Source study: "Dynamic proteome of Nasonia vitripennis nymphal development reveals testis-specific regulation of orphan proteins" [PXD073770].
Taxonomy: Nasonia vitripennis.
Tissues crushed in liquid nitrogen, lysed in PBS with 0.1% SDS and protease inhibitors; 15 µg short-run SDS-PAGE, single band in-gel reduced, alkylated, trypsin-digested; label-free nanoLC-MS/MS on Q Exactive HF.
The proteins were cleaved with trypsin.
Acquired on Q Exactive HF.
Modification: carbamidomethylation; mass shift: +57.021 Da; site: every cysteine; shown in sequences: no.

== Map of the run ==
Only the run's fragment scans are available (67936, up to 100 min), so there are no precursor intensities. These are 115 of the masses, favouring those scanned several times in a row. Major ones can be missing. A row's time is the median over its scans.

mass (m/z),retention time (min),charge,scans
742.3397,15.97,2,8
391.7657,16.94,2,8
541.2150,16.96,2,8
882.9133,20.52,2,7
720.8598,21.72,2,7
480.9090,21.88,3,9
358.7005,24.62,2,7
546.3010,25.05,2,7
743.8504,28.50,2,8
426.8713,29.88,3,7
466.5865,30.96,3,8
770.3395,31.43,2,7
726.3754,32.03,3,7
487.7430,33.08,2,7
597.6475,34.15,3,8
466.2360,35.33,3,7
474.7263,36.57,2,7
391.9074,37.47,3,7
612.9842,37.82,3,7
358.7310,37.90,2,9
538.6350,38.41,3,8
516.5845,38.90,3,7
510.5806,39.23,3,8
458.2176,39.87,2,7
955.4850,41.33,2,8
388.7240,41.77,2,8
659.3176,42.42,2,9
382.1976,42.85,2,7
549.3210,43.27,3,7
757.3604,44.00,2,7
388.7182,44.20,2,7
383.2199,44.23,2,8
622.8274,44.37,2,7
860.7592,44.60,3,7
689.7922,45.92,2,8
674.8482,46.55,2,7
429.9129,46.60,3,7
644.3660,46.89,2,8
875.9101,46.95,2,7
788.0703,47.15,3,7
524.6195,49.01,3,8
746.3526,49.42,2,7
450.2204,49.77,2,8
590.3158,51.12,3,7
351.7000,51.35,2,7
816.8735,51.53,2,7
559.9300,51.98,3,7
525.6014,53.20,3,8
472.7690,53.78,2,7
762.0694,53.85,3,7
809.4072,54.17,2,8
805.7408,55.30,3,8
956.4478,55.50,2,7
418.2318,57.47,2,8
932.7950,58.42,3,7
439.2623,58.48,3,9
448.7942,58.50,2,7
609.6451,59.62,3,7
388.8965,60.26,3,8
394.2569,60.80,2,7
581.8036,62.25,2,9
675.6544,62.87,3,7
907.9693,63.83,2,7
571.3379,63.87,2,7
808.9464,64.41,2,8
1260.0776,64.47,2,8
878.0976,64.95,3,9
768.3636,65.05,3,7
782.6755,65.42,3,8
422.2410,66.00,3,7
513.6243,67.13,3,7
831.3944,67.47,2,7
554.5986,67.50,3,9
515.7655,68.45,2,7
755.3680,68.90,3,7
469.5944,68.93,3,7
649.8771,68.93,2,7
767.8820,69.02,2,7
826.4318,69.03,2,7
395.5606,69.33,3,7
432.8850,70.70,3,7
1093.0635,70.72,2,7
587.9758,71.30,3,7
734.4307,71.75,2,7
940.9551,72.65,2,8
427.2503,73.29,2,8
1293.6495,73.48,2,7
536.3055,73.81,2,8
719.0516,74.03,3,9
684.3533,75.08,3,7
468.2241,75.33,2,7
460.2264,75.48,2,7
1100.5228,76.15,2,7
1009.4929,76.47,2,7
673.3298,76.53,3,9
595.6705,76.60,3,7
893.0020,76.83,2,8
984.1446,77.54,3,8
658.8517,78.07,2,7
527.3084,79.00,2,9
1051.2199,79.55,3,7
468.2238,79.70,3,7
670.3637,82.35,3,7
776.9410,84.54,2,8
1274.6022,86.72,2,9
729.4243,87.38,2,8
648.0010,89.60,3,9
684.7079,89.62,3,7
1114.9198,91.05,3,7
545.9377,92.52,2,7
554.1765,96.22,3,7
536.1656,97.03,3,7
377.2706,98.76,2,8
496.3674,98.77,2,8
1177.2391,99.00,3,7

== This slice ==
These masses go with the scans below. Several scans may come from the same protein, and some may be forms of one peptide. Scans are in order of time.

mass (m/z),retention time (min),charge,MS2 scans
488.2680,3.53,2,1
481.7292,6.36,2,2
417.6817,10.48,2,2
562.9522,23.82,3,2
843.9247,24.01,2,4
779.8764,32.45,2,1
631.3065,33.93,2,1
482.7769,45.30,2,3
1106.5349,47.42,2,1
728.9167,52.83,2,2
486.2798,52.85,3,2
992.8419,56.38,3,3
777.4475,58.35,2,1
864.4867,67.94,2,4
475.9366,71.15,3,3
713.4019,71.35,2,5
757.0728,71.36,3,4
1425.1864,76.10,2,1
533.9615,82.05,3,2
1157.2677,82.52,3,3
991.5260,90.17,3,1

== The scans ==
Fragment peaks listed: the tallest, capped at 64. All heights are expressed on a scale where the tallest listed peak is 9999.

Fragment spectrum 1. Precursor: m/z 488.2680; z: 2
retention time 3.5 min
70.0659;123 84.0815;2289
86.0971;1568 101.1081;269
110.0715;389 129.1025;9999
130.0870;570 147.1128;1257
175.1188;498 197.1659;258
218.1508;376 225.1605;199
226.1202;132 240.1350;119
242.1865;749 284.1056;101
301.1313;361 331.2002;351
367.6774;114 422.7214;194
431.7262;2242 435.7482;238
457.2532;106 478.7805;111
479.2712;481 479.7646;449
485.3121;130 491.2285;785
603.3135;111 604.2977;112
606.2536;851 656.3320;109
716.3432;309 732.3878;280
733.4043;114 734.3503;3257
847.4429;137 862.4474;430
Shortlist: {"IKKDCPSK": 0.99}
From: Fructose-bisphosphate aldolase (100118253, A0A7M6UVM6)
Ion assignments:
mz,ion
147.1128,y1
331.2002,y3
491.2285,y4
606.2536,y5
734.3503,y6
367.6774,y6^2
862.4474,y7
431.7262,y7^2
242.1865,b2
485.3121,b4
129.1025,y1-18
130.0870,y1-17
716.3432,y6-18
422.7214,y7-18^2
225.1605,b2-17
70.0659,imm P
84.0815,imm K-17
86.0971,imm L/I
101.1081,imm K

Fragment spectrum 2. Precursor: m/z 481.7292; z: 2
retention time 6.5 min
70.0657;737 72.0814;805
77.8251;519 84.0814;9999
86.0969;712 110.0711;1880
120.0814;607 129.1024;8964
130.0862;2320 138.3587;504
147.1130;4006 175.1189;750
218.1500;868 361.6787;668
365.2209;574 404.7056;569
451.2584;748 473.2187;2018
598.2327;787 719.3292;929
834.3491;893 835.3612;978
Shortlist: {"KDGCHFAK": 0.99}
From: Fructose-bisphosphate aldolase (100118253, A0A7M6UVM6)
Ion assignments:
mz,ion
147.1130,y1
218.1500,y2
365.2209,y3
719.3292,y6
834.3491,y7
598.2327,b5
129.1024,y1-18
130.0862,y1-17
473.2187,parent-17^2
84.0814,imm K-17
110.0711,imm H
120.0814,imm F

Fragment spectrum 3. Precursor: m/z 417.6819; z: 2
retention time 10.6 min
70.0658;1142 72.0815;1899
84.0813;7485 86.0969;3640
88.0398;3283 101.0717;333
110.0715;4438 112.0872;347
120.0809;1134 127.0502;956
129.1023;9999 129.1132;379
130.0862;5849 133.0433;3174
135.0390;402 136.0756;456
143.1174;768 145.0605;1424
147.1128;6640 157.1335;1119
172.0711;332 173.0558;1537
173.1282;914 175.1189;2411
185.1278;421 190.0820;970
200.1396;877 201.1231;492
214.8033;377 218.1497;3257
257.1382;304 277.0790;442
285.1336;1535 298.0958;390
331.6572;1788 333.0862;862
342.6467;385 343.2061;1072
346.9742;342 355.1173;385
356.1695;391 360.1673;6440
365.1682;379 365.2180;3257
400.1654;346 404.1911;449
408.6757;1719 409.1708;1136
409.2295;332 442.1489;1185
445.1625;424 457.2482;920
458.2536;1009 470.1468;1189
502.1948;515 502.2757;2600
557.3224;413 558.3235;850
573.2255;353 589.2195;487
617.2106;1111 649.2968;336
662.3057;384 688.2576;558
Relative to scan 2, the neutral mass is about 128.09 Da lighter. Shared peaks include scan 2's y1, y2 and y3. Shifted by that mass: scan 2's b5 to 470.1468 (b4 here).
Shortlist: {"DGCHFAK": 0.99}
From: Fructose-bisphosphate aldolase (100118253, A0A7M6UVM6)
Ion assignments:
mz,ion
147.1128,y1
218.1497,y2
365.2180,y3
502.2757,y4
662.3057,y5
331.6572,y5^2
360.1673,y6^2
173.0558,b2
333.0862,b3
470.1468,b4
617.2106,b5
688.2576,b6
129.1023,y1-18
130.0862,y1-17
200.1396,y2-18
201.1231,y2-17
88.0398,a1
145.0605,a2
442.1489,a4
589.2195,a5
408.6757,parent-18^2
409.1708,parent-17^2
257.1382,internal HF-28
285.1336,internal HF
298.0958,internal CH
355.1173,internal GCH
356.1695,internal HFA
445.1625,internal CHF
84.0813,imm K-17
110.0715,imm H
120.0809,imm F
133.0433,imm C(cam)

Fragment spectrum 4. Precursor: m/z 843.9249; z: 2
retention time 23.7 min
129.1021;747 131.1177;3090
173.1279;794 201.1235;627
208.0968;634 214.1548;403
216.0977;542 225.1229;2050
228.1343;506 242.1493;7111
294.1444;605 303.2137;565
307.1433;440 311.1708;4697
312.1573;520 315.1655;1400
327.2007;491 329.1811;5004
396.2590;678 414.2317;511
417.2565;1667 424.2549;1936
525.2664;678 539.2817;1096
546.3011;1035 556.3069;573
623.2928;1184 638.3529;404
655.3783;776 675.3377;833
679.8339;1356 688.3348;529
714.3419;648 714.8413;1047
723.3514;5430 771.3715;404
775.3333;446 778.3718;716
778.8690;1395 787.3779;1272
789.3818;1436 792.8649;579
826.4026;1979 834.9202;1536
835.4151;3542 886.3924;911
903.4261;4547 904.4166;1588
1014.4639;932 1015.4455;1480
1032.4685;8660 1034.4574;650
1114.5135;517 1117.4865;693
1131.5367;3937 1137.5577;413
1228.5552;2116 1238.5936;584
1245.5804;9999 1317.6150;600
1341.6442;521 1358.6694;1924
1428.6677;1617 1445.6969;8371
Shortlist: {"LQSINVENNEENRK": 0.99}
From: Fructose-bisphosphate aldolase (100118253, A0A7M6UVM6)
Ion assignments:
mz,ion
303.2137,y2
417.2565,y3
546.3011,y4
675.3377,y5
789.3818,y6
903.4261,y7
1032.4685,y8
1131.5367,y9
1245.5804,y10
623.2928,y10^2
1358.6694,y11
679.8339,y11^2
1445.6969,y12
723.3514,y12^2
787.3779,y13^2
242.1493,b2
329.1811,b3
556.3069,b5
655.3783,b6
129.1021,y1-18
771.3715,y6-18
886.3924,y7-17
1014.4639,y8-18
1015.4455,y8-17
1114.5135,y9-17
1228.5552,y10-17
1341.6442,y11-17
1428.6677,y12-17
714.3419,y12-18^2
714.8413,y12-17^2
778.3718,y13-18^2
778.8690,y13-17^2
225.1229,b2-17
311.1708,b3-18
312.1573,b3-17
424.2549,b4-18
539.2817,b5-17
638.3529,b6-17
214.1548,a2
834.9202,parent-18^2
835.4151,parent-17^2
173.1279,internal SI-28
201.1235,internal SI
216.0977,internal QS
228.1343,internal IN
315.1655,internal SIN
327.2007,internal INV
414.2317,internal SINV

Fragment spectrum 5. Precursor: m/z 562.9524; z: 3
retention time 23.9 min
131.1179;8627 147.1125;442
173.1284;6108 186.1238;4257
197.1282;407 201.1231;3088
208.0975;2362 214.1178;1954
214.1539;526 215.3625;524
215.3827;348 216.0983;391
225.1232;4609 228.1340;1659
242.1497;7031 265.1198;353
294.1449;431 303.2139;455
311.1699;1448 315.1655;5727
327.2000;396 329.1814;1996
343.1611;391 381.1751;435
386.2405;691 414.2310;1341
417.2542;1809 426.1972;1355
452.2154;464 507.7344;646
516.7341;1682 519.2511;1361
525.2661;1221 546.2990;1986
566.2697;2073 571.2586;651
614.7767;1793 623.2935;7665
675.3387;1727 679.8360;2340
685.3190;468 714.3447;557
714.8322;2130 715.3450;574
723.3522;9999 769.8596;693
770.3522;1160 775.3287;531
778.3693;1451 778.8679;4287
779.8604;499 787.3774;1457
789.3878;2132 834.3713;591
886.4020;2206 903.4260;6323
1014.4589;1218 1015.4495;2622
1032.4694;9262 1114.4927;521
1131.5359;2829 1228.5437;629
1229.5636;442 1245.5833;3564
The same neutral mass as scan 4, in a different charge state and at about the same time. Shared peaks include scan 4's y7, y8, y9, y10, y10^2, y11^2, y12^2 and y13^2.
Shortlist: {"LQSINVENNEENRK": 0.99}
From: Fructose-bisphosphate aldolase (100118253, A0A7M6UVM6)
Ion assignments:
mz,ion
147.1125,y1
303.2139,y2
417.2542,y3
546.2990,y4
675.3387,y5
789.3878,y6
903.4260,y7
452.2154,y7^2
1032.4694,y8
516.7341,y8^2
1131.5359,y9
566.2697,y9^2
1245.5833,y10
623.2935,y10^2
679.8360,y11^2
723.3522,y12^2
787.3774,y13^2
242.1497,b2
329.1814,b3
886.4020,y7-17
1014.4589,y8-18
1015.4495,y8-17
507.7344,y8-18^2
1228.5437,y10-17
614.7767,y10-17^2
714.3447,y12-18^2
714.8322,y12-17^2
778.3693,y13-18^2
778.8679,y13-17^2
225.1232,b2-17
311.1699,b3-18
214.1539,a2
173.1284,internal SI-28
186.1238,internal NV-28
201.1231,internal SI
214.1178,internal NV
216.0983,internal QS
228.1340,internal IN
315.1655,internal SIN
327.2000,internal INV
343.1611,internal NVE
414.2310,internal SINV

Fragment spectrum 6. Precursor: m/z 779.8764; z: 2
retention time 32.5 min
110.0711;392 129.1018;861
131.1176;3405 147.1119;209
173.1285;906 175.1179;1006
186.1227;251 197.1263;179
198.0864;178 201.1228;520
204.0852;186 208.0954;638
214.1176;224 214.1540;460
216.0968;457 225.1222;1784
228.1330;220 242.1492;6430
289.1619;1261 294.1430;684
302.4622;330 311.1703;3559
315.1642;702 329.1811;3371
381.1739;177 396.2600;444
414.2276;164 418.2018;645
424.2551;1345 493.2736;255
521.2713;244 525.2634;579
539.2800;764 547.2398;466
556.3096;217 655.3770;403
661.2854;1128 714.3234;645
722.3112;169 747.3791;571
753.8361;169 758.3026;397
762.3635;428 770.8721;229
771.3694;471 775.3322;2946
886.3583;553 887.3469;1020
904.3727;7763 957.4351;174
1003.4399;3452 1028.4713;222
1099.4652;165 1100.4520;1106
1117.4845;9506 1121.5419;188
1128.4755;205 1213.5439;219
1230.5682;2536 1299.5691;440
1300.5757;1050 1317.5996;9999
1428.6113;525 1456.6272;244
Relative to scan 4, the neutral mass is about 128.10 Da lighter. The peaks in common include scan 4's b2, b3, b5 and b6. Shifted by that mass: scan 4's y2 to 175.1179 (y1 here), y3 to 289.1619 (y2 here), y4 to 418.2018 (y3 here), y5 to 547.2398 (y4 here), y6 to 661.2854 (y5 here).
Shortlist: {"LQSINVENNEENR": 0.99}
From: Fructose-bisphosphate aldolase (100118253, A0A7M6UVM6)
Ion assignments:
mz,ion
175.1179,y1
289.1619,y2
418.2018,y3
547.2398,y4
661.2854,y5
775.3322,y6
904.3727,y7
1003.4399,y8
1117.4845,y9
1230.5682,y10
1317.5996,y11
242.1492,b2
329.1811,b3
556.3096,b5
655.3770,b6
758.3026,y6-17
886.3583,y7-18
887.3469,y7-17
1099.4652,y9-18
1100.4520,y9-17
1213.5439,y10-17
1300.5757,y11-17
714.3234,y12-18^2
225.1222,b2-17
311.1703,b3-18
424.2551,b4-18
539.2800,b5-17
214.1540,a2
770.8721,parent-18^2
771.3694,parent-17^2
173.1285,internal SI-28
186.1227,internal NV-28
198.0864,internal QS-18
201.1228,internal SI
214.1176,internal NV
216.0968,internal QS
228.1330,internal IN
315.1642,internal SIN

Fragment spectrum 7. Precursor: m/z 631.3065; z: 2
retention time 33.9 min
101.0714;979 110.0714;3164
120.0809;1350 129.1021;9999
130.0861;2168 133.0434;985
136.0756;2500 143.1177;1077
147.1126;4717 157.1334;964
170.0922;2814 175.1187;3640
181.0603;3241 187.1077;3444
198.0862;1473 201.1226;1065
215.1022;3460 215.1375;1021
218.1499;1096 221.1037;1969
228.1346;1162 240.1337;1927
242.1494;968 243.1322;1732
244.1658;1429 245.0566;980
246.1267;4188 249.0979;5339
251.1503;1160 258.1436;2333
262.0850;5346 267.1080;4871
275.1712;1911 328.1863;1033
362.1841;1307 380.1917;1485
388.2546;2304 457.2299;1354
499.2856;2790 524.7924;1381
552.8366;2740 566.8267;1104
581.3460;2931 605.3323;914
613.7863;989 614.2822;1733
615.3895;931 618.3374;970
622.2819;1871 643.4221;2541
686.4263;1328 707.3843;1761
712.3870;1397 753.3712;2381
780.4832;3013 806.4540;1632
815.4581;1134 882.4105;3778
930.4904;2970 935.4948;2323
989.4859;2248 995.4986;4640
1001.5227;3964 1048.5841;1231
Shortlist: {"EHLECYAAIR": 0.90}
From: ABC transporter domain-containing protein (A0A7M7IQR2)
Ion assignments:
mz,ion
175.1187,y1
753.3712,y6
882.4105,y7
995.4986,y8
267.1080,b2
380.1917,b3
249.0979,b2-18
362.1841,b3-18
110.0714,imm H
133.0434,imm C(cam)
136.0756,imm Y
Another precursor seems to contribute: NM(+15.99)ADEANILQK/2 at m/z 631.81, with y1 147.1126, b2 262.0850, y2 275.1712, y3 388.2546, y7 815.4581, y8 930.4904, y9 1001.5227

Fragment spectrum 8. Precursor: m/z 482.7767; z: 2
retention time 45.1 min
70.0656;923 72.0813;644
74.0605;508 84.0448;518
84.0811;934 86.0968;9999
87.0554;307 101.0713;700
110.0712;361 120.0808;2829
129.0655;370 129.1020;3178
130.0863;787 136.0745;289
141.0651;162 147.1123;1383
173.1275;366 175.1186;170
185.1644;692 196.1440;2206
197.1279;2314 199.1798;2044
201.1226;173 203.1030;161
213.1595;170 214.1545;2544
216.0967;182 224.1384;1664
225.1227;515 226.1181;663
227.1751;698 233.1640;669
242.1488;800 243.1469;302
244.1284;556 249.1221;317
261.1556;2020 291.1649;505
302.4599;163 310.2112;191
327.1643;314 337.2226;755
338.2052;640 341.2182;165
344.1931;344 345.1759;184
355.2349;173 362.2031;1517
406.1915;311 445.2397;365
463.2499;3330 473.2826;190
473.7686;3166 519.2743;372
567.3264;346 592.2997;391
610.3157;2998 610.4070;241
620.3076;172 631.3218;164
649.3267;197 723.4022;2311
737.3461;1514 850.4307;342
Shortlist: {"QLLFTTNK": 0.99}
From: Fructose-bisphosphate aldolase (100118253, A0A7M6UVM6)
Ion assignments:
mz,ion
147.1123,y1
261.1556,y2
362.2031,y3
463.2499,y4
610.3157,y5
723.4022,y6
242.1488,b2
355.2349,b3
129.1020,y1-18
130.0863,y1-17
243.1469,y2-18
244.1284,y2-17
344.1931,y3-18
345.1759,y3-17
445.2397,y4-18
224.1384,b2-18
225.1227,b2-17
337.2226,b3-18
338.2052,b3-17
101.0713,a1
214.1545,a2
473.7686,parent-18^2
199.1798,internal LL-28
203.1030,internal TT
216.0967,internal TN
227.1751,internal LL
249.1221,internal FT
74.0605,imm T
84.0448,imm Q-17
84.0811,imm K-17
86.0968,imm L/I
87.0554,imm N
120.0808,imm F

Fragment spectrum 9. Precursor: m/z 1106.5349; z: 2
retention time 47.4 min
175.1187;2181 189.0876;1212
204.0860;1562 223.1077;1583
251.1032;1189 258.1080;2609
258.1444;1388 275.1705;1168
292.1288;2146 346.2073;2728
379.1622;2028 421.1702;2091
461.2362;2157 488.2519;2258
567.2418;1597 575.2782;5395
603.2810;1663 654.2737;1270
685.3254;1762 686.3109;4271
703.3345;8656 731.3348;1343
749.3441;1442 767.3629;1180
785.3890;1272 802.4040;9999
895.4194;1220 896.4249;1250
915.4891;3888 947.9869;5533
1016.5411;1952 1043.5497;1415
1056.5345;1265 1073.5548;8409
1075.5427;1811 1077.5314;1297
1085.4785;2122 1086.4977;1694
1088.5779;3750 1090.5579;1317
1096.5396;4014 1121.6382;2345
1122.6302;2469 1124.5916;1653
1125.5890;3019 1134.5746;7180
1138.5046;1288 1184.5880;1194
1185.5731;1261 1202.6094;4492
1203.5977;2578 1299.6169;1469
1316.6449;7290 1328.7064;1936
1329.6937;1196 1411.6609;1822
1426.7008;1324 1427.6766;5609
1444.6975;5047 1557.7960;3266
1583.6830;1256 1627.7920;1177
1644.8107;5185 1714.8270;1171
Shortlist: {"STSYQSLQNEGTIVQNDAQK as its M+1 isotope": 0.99}
From: ABC transporter domain-containing protein (A0A7M7IQR2)
Ion assignments:
mz,ion
275.1705,y2
346.2073,y3
461.2362,y4
575.2782,y5
703.3345,y6
802.4040,y7
915.4891,y8
1016.5411,y9
1073.5548,y10
1202.6094,y11
1316.6449,y12
1444.6975,y13
1557.7960,y14
1644.8107,y15
189.0876,b2
567.2418,b5
654.2737,b6
767.3629,b7
895.4194,b8
1138.5046,b10
258.1444,y2-17
685.3254,y6-18
686.3109,y6-17
785.3890,y7-17
1056.5345,y10-17
1184.5880,y11-18
1185.5731,y11-17
1299.6169,y12-17
1426.7008,y13-18
1427.6766,y13-17
1627.7920,y15-17
258.1080,b3-18
421.1702,b4-18
749.3441,b7-18
223.1077,internal SY-28
251.1032,internal SY
292.1288,internal YQ
379.1622,internal SYQ
896.4249,b8+i

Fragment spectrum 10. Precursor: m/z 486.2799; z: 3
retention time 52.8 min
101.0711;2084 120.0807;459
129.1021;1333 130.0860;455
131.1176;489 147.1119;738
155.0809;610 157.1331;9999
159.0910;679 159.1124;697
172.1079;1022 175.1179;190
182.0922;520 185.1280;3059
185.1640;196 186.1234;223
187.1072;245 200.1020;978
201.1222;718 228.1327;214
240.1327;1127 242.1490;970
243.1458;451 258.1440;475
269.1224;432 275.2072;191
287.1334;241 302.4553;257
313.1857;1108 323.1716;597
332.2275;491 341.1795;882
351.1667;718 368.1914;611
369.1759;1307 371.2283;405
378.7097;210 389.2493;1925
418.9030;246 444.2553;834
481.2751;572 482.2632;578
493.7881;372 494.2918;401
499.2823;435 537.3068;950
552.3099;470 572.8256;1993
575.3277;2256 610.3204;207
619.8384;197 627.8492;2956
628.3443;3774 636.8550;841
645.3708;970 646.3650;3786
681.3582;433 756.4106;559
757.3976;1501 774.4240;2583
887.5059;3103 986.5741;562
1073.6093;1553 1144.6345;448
Shortlist: {"ALQASVLQAWGGKK": 0.99}
From: Fructose-bisphosphate aldolase (100118253, A0A7M6UVM6)
Ion assignments:
mz,ion
147.1119,y1
275.2072,y2
332.2275,y3
389.2493,y4
575.3277,y5
646.3650,y6
774.4240,y7
887.5059,y8
444.2553,y8^2
986.5741,y9
493.7881,y9^2
1073.6093,y10
537.3068,y10^2
1144.6345,y11
572.8256,y11^2
636.8550,y12^2
185.1280,b2
313.1857,b3
129.1021,y1-18
130.0860,y1-17
757.3976,y7-17
627.8492,y12-18^2
628.3443,y12-17^2
552.3099,b6-18
157.1331,a2
159.1124,internal SV-28
172.1079,internal QA-28
186.1234,internal GK
187.1072,internal SV
200.1020,internal QA
240.1327,internal ASV-18
242.1490,internal LQ
243.1458,internal GGK
258.1440,internal ASV
269.1224,internal QAS-18
287.1334,internal QAS
371.2283,internal ASVL
101.0711,imm Q
159.0910,imm W
494.2918,y9^2+i

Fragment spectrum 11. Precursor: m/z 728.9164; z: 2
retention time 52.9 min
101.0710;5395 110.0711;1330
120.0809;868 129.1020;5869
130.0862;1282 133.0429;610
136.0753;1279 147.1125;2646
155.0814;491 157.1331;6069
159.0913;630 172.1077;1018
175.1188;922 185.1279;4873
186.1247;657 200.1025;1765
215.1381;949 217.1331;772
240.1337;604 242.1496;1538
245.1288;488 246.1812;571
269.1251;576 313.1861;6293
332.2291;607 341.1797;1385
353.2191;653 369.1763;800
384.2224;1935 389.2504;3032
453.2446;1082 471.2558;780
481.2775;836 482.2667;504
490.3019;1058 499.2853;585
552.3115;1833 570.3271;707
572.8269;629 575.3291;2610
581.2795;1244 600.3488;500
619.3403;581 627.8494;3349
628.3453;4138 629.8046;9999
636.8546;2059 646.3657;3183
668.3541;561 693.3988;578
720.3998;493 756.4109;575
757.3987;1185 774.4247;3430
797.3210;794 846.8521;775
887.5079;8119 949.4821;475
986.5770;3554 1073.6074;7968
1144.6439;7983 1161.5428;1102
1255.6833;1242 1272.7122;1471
Same neutral mass as scan 10, at another charge and at about the same time. Shared peaks include scan 10's y6, y7, y8, y9, y10, y11, y11^2 and y12^2.
Shortlist: {"ALQASVLQAWGGKK": 0.99}
From: Fructose-bisphosphate aldolase (100118253, A0A7M6UVM6)
Ion assignments:
mz,ion
147.1125,y1
332.2291,y3
389.2504,y4
575.3291,y5
646.3657,y6
774.4247,y7
887.5079,y8
986.5770,y9
1073.6074,y10
1144.6439,y11
572.8269,y11^2
1272.7122,y12
636.8546,y12^2
693.3988,y13^2
185.1279,b2
313.1861,b3
384.2224,b4
471.2558,b5
570.3271,b6
129.1020,y1-18
130.0862,y1-17
757.3987,y7-17
1255.6833,y12-17
627.8494,y12-18^2
628.3453,y12-17^2
453.2446,b5-18
552.3115,b6-18
157.1331,a2
720.3998,parent-17^2
172.1077,internal QA-28
186.1247,internal GK
200.1025,internal QA
242.1496,internal LQ
101.0710,imm Q
159.0913,imm W

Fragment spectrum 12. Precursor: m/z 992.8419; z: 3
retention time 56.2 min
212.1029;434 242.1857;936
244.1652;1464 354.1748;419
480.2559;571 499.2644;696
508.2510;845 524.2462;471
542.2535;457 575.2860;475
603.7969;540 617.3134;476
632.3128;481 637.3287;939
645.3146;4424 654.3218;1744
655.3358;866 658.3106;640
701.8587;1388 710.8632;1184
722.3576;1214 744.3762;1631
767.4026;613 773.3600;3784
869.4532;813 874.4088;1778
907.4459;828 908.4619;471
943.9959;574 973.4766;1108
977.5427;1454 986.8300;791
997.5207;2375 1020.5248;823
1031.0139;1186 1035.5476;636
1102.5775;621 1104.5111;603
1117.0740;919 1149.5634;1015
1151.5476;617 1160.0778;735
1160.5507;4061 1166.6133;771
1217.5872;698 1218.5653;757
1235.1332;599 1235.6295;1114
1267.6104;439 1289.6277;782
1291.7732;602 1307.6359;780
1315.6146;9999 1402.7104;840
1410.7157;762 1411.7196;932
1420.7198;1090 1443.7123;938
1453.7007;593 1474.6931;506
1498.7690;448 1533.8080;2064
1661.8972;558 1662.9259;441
Shortlist: {"ALADHHVYLEGTLLKPNMVTPGQSCPK": 0.99}
From: Fructose-bisphosphate aldolase (100118253, A0A7M6UVM6)
Ion assignments:
mz,ion
244.1652,y2
773.3600,y7
874.4088,y8
973.4766,y9
1104.5111,y10
1218.5653,y11
1315.6146,y12
658.3106,y12^2
1443.7123,y13
722.3576,y13^2
1035.5476,y19^2
1117.0740,y20^2
1166.6133,y21^2
1235.1332,y22^2
508.2510,b5
645.3146,b6
744.3762,b7
907.4459,b8
1020.5248,b9
1149.5634,b10
575.2860,b10^2
603.7969,b11^2
1307.6359,b12
654.3218,b12^2
1420.7198,b13
710.8632,b13^2
1533.8080,b14
767.4026,b14^2
1661.8972,b15
1102.5775,b20^2
1289.6277,b12-18
1402.7104,b13-18
701.8587,b13-18^2
480.2559,a5
617.3134,a6
986.8300,parent-18^3
212.1029,internal PN
242.1857,internal LK
1235.6295,y22^2+i

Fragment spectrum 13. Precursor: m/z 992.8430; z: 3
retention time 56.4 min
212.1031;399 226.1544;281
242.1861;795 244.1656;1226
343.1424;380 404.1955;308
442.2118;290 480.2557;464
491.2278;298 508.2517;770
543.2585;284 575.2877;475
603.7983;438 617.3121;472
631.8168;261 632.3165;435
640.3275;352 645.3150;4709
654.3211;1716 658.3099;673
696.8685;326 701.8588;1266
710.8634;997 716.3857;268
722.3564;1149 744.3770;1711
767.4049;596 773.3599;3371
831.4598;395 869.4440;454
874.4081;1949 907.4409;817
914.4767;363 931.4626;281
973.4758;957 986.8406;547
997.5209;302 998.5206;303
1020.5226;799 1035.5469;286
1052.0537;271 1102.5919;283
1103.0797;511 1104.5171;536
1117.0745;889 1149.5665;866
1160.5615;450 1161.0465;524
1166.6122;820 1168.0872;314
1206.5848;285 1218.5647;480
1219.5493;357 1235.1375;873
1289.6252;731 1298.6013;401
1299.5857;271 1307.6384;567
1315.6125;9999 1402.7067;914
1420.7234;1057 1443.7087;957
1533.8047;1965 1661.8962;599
The same precursor as scan 12 and at about the same time. The peaks in common include that scan's y12, y12^2, y13, y13^2, y19^2, y20^2, y21^2 and y22^2.
Shortlist: {"ALADHHVYLEGTLLKPNMVTPGQSCPK": 0.99}
From: Fructose-bisphosphate aldolase (100118253, A0A7M6UVM6)
Ion assignments:
mz,ion
244.1656,y2
404.1955,y3
491.2278,y4
773.3599,y7
874.4081,y8
973.4758,y9
1104.5171,y10
1218.5647,y11
1315.6125,y12
658.3099,y12^2
1443.7087,y13
722.3564,y13^2
914.4767,y17^2
1035.5469,y19^2
1117.0745,y20^2
1166.6122,y21^2
1235.1375,y22^2
931.4626,y25^3
508.2517,b5
645.3150,b6
744.3770,b7
907.4409,b8
1020.5226,b9
1149.5665,b10
575.2877,b10^2
1206.5848,b11
603.7983,b11^2
1307.6384,b12
654.3211,b12^2
1420.7234,b13
710.8634,b13^2
1533.8047,b14
767.4049,b14^2
1661.8962,b15
831.4598,b15^2
1052.0537,b19^2
226.1544,y2-18
1289.6252,b12-18
1402.7067,b13-18
701.8588,b13-18^2
480.2557,a5
617.3121,a6
716.3857,a7
986.8406,parent-18^3
212.1031,internal PN
242.1861,internal LK
343.1424,internal PNM
442.2118,internal PNMV
543.2585,internal PNMVT

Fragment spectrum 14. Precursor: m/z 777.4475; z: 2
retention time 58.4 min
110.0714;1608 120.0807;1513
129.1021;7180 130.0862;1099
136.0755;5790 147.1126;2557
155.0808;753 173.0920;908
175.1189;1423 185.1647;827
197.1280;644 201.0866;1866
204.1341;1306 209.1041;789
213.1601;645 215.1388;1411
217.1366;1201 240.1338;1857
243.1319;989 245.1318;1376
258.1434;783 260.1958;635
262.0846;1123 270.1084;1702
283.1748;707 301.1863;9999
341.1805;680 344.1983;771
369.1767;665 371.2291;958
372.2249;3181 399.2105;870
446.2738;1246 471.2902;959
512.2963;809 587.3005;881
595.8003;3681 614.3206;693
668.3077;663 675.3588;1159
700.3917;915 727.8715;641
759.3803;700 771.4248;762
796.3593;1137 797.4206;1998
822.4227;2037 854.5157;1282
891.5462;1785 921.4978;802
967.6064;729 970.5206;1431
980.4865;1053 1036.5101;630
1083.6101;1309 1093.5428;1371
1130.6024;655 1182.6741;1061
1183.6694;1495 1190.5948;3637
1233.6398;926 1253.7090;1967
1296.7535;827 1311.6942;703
Shortlist: {"KELSEIAQAIVAPGK": 0.99}
From: Fructose-bisphosphate aldolase (100118253, A0A7M6UVM6)
Ion assignments:
mz,ion
147.1126,y1
204.1341,y2
301.1863,y3
372.2249,y4
471.2902,y5
854.5157,y9
1183.6694,y12
1296.7535,y13
258.1434,b2
371.2291,b3
587.3005,b5
700.3917,b6
771.4248,b7
970.5206,b9
1083.6101,b10
1182.6741,b11
1253.7090,b12
129.1021,y1-18
130.0862,y1-17
283.1748,y3-18
240.1338,b2-18

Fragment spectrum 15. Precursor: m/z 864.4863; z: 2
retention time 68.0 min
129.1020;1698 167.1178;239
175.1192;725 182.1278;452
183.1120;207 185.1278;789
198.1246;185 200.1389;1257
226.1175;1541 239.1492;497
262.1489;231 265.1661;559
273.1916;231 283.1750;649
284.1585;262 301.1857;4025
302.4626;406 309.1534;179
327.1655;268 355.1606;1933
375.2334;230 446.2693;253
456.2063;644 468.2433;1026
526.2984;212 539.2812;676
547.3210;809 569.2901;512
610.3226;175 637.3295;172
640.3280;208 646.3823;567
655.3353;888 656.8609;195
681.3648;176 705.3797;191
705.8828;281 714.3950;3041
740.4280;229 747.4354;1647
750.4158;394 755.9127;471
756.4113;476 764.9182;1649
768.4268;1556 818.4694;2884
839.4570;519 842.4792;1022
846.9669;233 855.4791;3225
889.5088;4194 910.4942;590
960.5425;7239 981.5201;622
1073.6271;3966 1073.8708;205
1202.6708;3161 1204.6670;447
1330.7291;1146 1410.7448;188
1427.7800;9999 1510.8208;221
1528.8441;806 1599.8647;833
Shortlist: {"KATPQEIAAATVTALSR": 0.99}
From: Fructose-bisphosphate aldolase (100118253, A0A7M6UVM6)
Ion assignments:
mz,ion
175.1192,y1
262.1489,y2
375.2334,y3
446.2693,y4
547.3210,y5
646.3823,y6
747.4354,y7
818.4694,y8
889.5088,y9
960.5425,y10
1073.6271,y11
1202.6708,y12
1330.7291,y13
1427.7800,y14
714.3950,y14^2
1528.8441,y15
764.9182,y15^2
1599.8647,y16
200.1389,b2
301.1857,b3
526.2984,b5
655.3353,b6
768.4268,b7
839.4570,b8
910.4942,b9
981.5201,b10
656.8609,y13-18^2
1410.7448,y14-17
705.3797,y14-18^2
705.8828,y14-17^2
1510.8208,y15-18
755.9127,y15-18^2
756.4113,y15-17^2
182.1278,b2-18
183.1120,b2-17
283.1750,b3-18
284.1585,b3-17
637.3295,b6-18
750.4158,b7-18
273.1916,a3
740.4280,a7
855.4791,parent-18^2
185.1278,internal IA
198.1246,internal PQ-28
226.1175,internal PQ
309.1534,internal TPQ-18
327.1655,internal TPQ
355.1606,internal PQE
456.2063,internal TPQE
468.2433,internal PQEI
539.2812,internal PQEIA

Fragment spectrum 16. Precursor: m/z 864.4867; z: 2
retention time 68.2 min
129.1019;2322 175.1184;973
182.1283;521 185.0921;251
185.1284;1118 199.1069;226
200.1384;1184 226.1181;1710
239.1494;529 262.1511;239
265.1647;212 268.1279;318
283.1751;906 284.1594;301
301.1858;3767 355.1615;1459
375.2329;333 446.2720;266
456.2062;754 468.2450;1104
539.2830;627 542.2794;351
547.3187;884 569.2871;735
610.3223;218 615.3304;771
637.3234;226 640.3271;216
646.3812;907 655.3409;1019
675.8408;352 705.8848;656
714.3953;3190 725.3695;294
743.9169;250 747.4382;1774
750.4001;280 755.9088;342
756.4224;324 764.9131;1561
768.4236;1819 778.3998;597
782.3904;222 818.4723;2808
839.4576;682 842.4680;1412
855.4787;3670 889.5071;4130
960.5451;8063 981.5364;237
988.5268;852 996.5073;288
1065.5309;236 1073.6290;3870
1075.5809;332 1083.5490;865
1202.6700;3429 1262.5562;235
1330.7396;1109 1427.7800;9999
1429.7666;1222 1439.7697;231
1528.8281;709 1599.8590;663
Same precursor as scan 15 and at about the same time. The peaks in common include scan 15's y11, y12, y13, y14, y14^2, y15, y15^2 and y16.
Shortlist: {"KATPQEIAAATVTALSR": 0.99}
From: Fructose-bisphosphate aldolase (100118253, A0A7M6UVM6)
Ion assignments:
mz,ion
175.1184,y1
262.1511,y2
375.2329,y3
446.2720,y4
547.3187,y5
646.3812,y6
747.4382,y7
818.4723,y8
889.5071,y9
960.5451,y10
1073.6290,y11
1202.6700,y12
1330.7396,y13
1427.7800,y14
714.3953,y14^2
1528.8281,y15
764.9131,y15^2
1599.8590,y16
200.1384,b2
301.1858,b3
655.3409,b6
768.4236,b7
839.4576,b8
981.5364,b10
705.8848,y14-17^2
755.9088,y15-18^2
182.1283,b2-18
283.1751,b3-18
284.1594,b3-17
637.3234,b6-18
855.4787,parent-18^2
185.1284,internal IA
199.1069,internal TP
226.1181,internal PQ
355.1615,internal PQE
456.2062,internal TPQE
468.2450,internal PQEI
539.2830,internal PQEIA
610.3223,internal PQEIAA

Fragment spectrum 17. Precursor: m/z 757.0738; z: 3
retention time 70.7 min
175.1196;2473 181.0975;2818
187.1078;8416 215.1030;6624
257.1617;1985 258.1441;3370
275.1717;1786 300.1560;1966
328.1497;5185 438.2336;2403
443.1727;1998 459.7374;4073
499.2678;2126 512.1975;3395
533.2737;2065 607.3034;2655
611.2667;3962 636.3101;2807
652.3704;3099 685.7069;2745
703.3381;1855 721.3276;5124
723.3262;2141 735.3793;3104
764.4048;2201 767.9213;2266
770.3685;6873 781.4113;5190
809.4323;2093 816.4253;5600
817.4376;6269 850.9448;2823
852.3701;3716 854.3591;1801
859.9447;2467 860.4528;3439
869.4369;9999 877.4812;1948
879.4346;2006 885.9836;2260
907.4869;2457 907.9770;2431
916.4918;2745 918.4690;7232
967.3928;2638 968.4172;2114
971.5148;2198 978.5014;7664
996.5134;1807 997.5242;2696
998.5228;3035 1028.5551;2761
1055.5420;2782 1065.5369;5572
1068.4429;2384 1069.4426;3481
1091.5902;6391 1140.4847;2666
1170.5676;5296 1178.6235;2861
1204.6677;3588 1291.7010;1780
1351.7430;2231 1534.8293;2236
Shortlist: {"DVIGNHVSGVILFHETLYQK": 0.99}
From: Fructose-bisphosphate aldolase (100118253, A0A7M6UVM6)
Ion assignments:
mz,ion
275.1717,y2
438.2336,y3
652.3704,y5
781.4113,y6
918.4690,y7
459.7374,y7^2
1065.5369,y8
533.2737,y8^2
1178.6235,y9
1291.7010,y10
1534.8293,y13
767.9213,y13^2
885.9836,y15^2
971.5148,y17^2
685.7069,y18^3
215.1030,b2
636.3101,b6
735.3793,b7
879.4346,b9
978.5014,b10
1091.5902,b11
1204.6677,b12
1351.7430,b13
809.4323,b15^2
859.9447,b16^2
916.4918,b17^2
257.1617,y2-18
258.1441,y2-17
850.9448,b16-18^2
907.4869,b17-18^2
907.9770,b17-17^2
187.1078,a2
860.4528,b16^2+i
Another precursor seems to contribute: IPSAVGYQPTLATDMGTMQER/3 at m/z 756.03, with y1 175.1196, y6 721.3276, b8 816.4253, y7 852.3701, y8 967.3928, y9 1068.4429

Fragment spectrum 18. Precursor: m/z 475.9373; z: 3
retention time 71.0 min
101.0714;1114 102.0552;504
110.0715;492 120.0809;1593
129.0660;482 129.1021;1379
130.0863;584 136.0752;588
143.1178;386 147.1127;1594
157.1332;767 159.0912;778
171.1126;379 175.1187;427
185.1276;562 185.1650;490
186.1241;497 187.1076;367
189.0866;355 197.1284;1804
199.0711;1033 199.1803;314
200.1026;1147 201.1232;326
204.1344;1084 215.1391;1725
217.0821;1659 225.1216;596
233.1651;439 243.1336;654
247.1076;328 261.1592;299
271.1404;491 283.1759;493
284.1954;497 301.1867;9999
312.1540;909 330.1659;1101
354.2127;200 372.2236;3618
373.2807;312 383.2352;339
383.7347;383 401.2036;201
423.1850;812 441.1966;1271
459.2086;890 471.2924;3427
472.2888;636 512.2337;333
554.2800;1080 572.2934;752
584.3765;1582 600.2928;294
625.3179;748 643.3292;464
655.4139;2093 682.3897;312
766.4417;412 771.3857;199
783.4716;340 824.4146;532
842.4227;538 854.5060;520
Against scan 14, this peptide measures about 128.09 Da lighter. The peaks in common include that scan's y1, y2, y3, y4, y5 and y9. Moved by the same mass: that scan's b3 to 243.1336 (b2 here), b5 to 459.2086 (b4 here), b6 to 572.2934 (b5 here), b7 to 643.3292 (b6 here), b9 to 842.4227 (b8 here).
Shortlist: {"ELSEIAQAIVAPGK": 0.99}
From: Fructose-bisphosphate aldolase (100118253, A0A7M6UVM6)
Ion assignments:
mz,ion
147.1127,y1
204.1344,y2
301.1867,y3
372.2236,y4
471.2924,y5
584.3765,y6
655.4139,y7
783.4716,y8
854.5060,y9
243.1336,b2
330.1659,b3
459.2086,b4
572.2934,b5
643.3292,b6
771.3857,b7
842.4227,b8
129.1021,y1-18
130.0863,y1-17
186.1241,y2-18
187.1076,y2-17
283.1759,y3-18
354.2127,y4-18
766.4417,y8-17
225.1216,b2-18
312.1540,b3-18
441.1966,b4-18
554.2800,b5-18
625.3179,b6-18
824.4146,b8-18
102.0552,a1
215.1391,a2
143.1178,internal VA-28
157.1332,internal IA-28
171.1126,internal VA
185.1276,internal IA
189.0866,internal SE-28
199.0711,internal SE-18
200.1026,internal AQ
201.1232,internal LS
217.0821,internal SE
271.1404,internal AQA
284.1954,internal AIV
401.2036,internal SEIA
101.0714,imm Q

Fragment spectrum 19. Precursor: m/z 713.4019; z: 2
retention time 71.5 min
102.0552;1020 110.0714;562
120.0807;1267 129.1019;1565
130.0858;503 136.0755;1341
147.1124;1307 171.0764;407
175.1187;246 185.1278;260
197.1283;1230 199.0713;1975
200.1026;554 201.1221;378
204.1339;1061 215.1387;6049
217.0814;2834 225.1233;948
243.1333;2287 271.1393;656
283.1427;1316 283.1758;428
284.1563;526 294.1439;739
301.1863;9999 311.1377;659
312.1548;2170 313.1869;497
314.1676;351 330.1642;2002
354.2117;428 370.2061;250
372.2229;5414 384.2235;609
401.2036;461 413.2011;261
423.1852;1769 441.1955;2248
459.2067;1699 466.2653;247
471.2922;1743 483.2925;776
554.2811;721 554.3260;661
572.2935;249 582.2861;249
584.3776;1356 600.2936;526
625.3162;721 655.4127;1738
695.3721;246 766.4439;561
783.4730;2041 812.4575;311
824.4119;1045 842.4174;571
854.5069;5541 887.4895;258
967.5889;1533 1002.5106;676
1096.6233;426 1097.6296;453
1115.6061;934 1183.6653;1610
The same neutral mass as scan 18, in a different charge state. Recurring here: scan 18's y2, y3, y4, y5, y6, y7, y8 and y9.
Shortlist: {"ELSEIAQAIVAPGK": 0.99}
From: Fructose-bisphosphate aldolase (100118253, A0A7M6UVM6)
Ion assignments:
mz,ion
147.1124,y1
204.1339,y2
301.1863,y3
372.2229,y4
471.2922,y5
584.3776,y6
655.4127,y7
783.4730,y8
854.5069,y9
967.5889,y10
1096.6233,y11
1183.6653,y12
243.1333,b2
330.1642,b3
459.2067,b4
572.2935,b5
842.4174,b8
129.1019,y1-18
130.0858,y1-17
283.1758,y3-18
284.1563,y3-17
354.2117,y4-18
766.4439,y8-17
225.1233,b2-18
312.1548,b3-18
441.1955,b4-18
554.2811,b5-18
625.3162,b6-18
824.4119,b8-18
102.0552,a1
215.1387,a2
185.1278,internal IA
199.0713,internal SE-18
200.1026,internal AQ
201.1221,internal LS
217.0814,internal SE
271.1393,internal AQA
313.1869,internal IAQ
314.1676,internal EIA
384.2235,internal IAQA
401.2036,internal SEIA
1097.6296,y11+i

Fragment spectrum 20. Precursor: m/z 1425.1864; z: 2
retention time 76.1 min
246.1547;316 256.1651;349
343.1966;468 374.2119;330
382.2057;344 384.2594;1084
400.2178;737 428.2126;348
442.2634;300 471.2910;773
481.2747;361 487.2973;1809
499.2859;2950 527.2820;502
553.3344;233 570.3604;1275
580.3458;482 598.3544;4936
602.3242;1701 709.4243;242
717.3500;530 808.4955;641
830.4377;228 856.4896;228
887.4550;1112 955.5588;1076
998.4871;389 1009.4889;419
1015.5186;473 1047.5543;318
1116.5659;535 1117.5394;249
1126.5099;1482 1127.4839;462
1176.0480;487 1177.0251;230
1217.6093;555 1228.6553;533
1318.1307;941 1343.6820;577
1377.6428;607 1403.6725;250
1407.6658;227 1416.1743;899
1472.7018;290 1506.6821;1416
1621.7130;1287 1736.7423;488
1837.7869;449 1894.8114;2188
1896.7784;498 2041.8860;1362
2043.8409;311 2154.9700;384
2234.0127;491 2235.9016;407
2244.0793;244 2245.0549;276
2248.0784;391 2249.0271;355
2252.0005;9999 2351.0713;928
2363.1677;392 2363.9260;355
Shortlist: {"VDKGVVPLFGTDDECTTQGLDDLQAR": 0.99}
From: Fructose-bisphosphate aldolase (100118253, A0A7M6UVM6)
Ion assignments:
mz,ion
246.1547,y2
374.2119,y3
487.2973,y4
602.3242,y5
717.3500,y6
830.4377,y7
887.4550,y8
1015.5186,y9
1116.5659,y10
1217.6093,y11
1377.6428,y12
1506.6821,y13
1621.7130,y14
1736.7423,y15
1837.7869,y16
1894.8114,y17
2041.8860,y18
2154.9700,y19
2252.0005,y20
1126.5099,y20^2
2351.0713,y21
1176.0480,y21^2
1318.1307,y24^2
343.1966,b3
400.2178,b4
499.2859,b5
598.3544,b6
808.4955,b8
955.5588,b9
1228.6553,b12
1343.6820,b13
1472.7018,b14
998.4871,y9-17
2234.0127,y20-18
382.2057,b4-18
481.2747,b5-18
580.3458,b6-18
471.2910,a5
570.3604,a6
1416.1743,parent-18^2
256.1651,internal GVV
384.2594,internal KGVV
428.2126,internal DLQA

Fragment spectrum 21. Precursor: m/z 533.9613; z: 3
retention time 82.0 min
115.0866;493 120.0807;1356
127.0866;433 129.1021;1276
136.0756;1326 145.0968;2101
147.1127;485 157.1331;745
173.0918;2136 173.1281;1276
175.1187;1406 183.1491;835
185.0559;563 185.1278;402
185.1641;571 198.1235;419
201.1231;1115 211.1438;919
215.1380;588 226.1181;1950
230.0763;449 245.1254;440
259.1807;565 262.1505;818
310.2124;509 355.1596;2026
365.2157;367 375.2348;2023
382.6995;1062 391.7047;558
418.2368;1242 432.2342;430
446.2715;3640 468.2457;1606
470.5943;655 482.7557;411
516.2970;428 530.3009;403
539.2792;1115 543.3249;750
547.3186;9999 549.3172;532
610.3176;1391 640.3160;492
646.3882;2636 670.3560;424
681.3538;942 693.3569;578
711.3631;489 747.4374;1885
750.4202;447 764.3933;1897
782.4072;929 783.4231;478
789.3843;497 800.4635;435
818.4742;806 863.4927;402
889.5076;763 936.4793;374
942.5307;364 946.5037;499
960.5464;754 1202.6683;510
Relative to scan 15, this peptide measures about 128.10 Da lighter. Recurring here: scan 15's y4, y5, y6, y7, y8, y9, y10 and y12. Moved by the same mass: that scan's b3 to 173.0918 (b2 here), b8 to 711.3631 (b7 here), b9 to 782.4072 (b8 here).
Shortlist: {"ATPQEIAAATVTALSR": 0.99}
From: Fructose-bisphosphate aldolase (100118253, A0A7M6UVM6)
Ion assignments:
mz,ion
175.1187,y1
262.1505,y2
375.2348,y3
446.2715,y4
547.3186,y5
646.3882,y6
747.4374,y7
818.4742,y8
889.5076,y9
960.5464,y10
1202.6683,y12
173.0918,b2
711.3631,b7
782.4072,b8
245.1254,y2-17
365.2157,y7-18^2
800.4635,y8-18
942.5307,y10-18
693.3569,b7-18
764.3933,b8-18
936.4793,b10-18
145.0968,a2
157.1331,internal IA-28
173.1281,internal TV-28
185.1278,internal IA
198.1235,internal PQ-28
201.1231,internal TV
226.1181,internal PQ
355.1596,internal PQE
468.2457,internal PQEI
539.2792,internal PQEIA
610.3176,internal PQEIAA

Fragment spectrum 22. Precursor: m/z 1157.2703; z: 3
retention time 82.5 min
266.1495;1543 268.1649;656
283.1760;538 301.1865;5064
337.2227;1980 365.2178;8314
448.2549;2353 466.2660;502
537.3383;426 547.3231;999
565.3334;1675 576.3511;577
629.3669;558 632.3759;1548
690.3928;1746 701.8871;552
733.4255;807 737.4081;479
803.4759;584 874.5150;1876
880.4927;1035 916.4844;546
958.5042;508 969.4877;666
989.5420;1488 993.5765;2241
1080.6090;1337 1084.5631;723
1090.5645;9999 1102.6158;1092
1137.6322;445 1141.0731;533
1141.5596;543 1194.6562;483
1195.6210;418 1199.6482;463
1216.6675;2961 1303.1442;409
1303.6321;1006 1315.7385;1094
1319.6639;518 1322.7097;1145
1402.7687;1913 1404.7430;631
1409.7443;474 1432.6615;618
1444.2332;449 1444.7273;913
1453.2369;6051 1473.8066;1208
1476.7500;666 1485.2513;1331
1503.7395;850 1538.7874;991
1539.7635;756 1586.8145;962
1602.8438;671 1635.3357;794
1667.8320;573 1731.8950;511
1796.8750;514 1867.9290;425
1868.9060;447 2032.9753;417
Shortlist: {"TVPPAVPGITFLSGGQSEEEASVNLDAINKFPGK": 0.99}
From: Fructose-bisphosphate aldolase (100118253, A0A7M6UVM6)
Ion assignments:
mz,ion
301.1865,y3
448.2549,y4
576.3511,y5
690.3928,y6
803.4759,y7
874.5150,y8
989.5420,y9
1102.6158,y10
1216.6675,y11
1315.7385,y12
1402.7687,y13
701.8871,y13^2
1473.8066,y14
737.4081,y14^2
1602.8438,y15
1731.8950,y16
1319.6639,y25^2
1453.2369,y28^2
1586.8145,y31^2
1635.3357,y32^2
1090.5645,y32^3
466.2660,b5
565.3334,b6
1080.6090,b11
1867.9290,b19
283.1760,y3-18
1199.6482,y11-17
1444.2332,y28-18^2
1444.7273,y28-17^2
547.3231,b6-18
537.3383,a6
266.1495,internal PPA
268.1649,internal PAV
365.2178,internal VPPA
629.3669,internal PGITFL

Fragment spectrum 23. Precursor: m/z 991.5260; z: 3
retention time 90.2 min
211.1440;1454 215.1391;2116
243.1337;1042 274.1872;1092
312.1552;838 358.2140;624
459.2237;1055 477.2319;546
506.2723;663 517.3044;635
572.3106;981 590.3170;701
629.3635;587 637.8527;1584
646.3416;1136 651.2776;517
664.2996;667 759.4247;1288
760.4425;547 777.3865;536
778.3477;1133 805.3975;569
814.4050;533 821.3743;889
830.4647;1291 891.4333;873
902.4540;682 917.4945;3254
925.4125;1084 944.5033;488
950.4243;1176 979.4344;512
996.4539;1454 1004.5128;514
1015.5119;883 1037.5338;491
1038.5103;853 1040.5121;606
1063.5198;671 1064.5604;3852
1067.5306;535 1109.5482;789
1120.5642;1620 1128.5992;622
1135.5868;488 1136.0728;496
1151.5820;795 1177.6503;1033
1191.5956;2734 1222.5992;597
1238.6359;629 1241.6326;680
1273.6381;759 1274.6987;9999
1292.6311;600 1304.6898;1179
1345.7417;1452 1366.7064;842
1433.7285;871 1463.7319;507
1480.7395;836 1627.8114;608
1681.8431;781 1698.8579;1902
Shortlist: {"ELSFILPHNSVENFAPLFSAIEQEIK": 0.90}
From: ABC transporter domain-containing protein (A0A7M7IQR2)
Ion assignments:
mz,ion
517.3044,y4
646.3416,y5
759.4247,y6
830.4647,y7
917.4945,y8
1064.5604,y9
1177.6503,y10
1274.6987,y11
637.8527,y11^2
1345.7417,y12
1135.5868,y20^2
243.1337,b2
477.2319,b4
590.3170,b5
1366.7064,b12
1480.7395,b13
1627.8114,b14
814.4050,b14^2
1698.8579,b15
312.1552,b3-18
459.2237,b4-18
572.3106,b5-18
1120.5642,b10-18
1463.7319,b13-17
805.3975,b14-18^2
1681.8431,b15-17
1063.5198,b19-17^2
215.1391,a2
211.1440,internal LP
358.2140,internal PLF
629.3635,internal PLFSAI

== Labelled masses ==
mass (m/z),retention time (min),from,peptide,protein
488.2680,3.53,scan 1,IKKDCPSK,Fructose-bisphosphate aldolase (A0A7M6UVM6)
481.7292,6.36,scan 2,KDGCHFAK,Fructose-bisphosphate aldolase (A0A7M6UVM6)
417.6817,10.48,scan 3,DGCHFAK,Fructose-bisphosphate aldolase (A0A7M6UVM6)
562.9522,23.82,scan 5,LQSINVENNEENRK,Fructose-bisphosphate aldolase (A0A7M6UVM6)
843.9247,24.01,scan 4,LQSINVENNEENRK,Fructose-bisphosphate aldolase (A0A7M6UVM6)
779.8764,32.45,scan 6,LQSINVENNEENR,Fructose-bisphosphate aldolase (A0A7M6UVM6)
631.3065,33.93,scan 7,EHLECYAAIR,ABC transporter domain-containing protein (A0A7M7IQR2)
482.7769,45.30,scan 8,QLLFTTNK,Fructose-bisphosphate aldolase (A0A7M6UVM6)
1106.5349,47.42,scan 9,STSYQSLQNEGTIVQNDAQK as its M+1 isotope,ABC transporter domain-containing protein (A0A7M7IQR2)
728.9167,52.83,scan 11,ALQASVLQAWGGKK,Fructose-bisphosphate aldolase (A0A7M6UVM6)
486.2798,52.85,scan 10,ALQASVLQAWGGKK,Fructose-bisphosphate aldolase (A0A7M6UVM6)
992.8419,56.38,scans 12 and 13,ALADHHVYLEGTLLKPNMVTPGQSCPK,Fructose-bisphosphate aldolase (A0A7M6UVM6)
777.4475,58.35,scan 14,KELSEIAQAIVAPGK,Fructose-bisphosphate aldolase (A0A7M6UVM6)
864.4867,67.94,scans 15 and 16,KATPQEIAAATVTALSR,Fructose-bisphosphate aldolase (A0A7M6UVM6)
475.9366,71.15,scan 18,ELSEIAQAIVAPGK,Fructose-bisphosphate aldolase (A0A7M6UVM6)
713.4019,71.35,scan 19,ELSEIAQAIVAPGK,Fructose-bisphosphate aldolase (A0A7M6UVM6)
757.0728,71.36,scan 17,DVIGNHVSGVILFHETLYQK,Fructose-bisphosphate aldolase (A0A7M6UVM6)
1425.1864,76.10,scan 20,VDKGVVPLFGTDDECTTQGLDDLQAR,Fructose-bisphosphate aldolase (A0A7M6UVM6)
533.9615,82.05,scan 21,ATPQEIAAATVTALSR,Fructose-bisphosphate aldolase (A0A7M6UVM6)
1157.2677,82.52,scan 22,TVPPAVPGITFLSGGQSEEEASVNLDAINKFPGK,Fructose-bisphosphate aldolase (A0A7M6UVM6)
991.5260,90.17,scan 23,ELSFILPHNSVENFAPLFSAIEQEIK,ABC transporter domain-containing protein (A0A7M7IQR2)

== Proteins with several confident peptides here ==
- Scans 1, 2, 3, 4, 5, 6, 8, 10, 11, 12, 13, 14, 15, 16, 17, 18, 19, 20, 21 and 22: 15 peptides of Fructose-bisphosphate aldolase (100118253, A0A7M6UVM6). These scans cover residues 15-29, 45-58, 62-89, 111-136, 142-149, 156-163, 218-295 and 307-320 of its 365 residues.
- Scans 7, 9 and 23: 3 peptides of ABC transporter domain-containing protein (A0A7M7IQR2). These scans cover residues 852-877, 935-954 and 1582-1591 of its 1816 residues.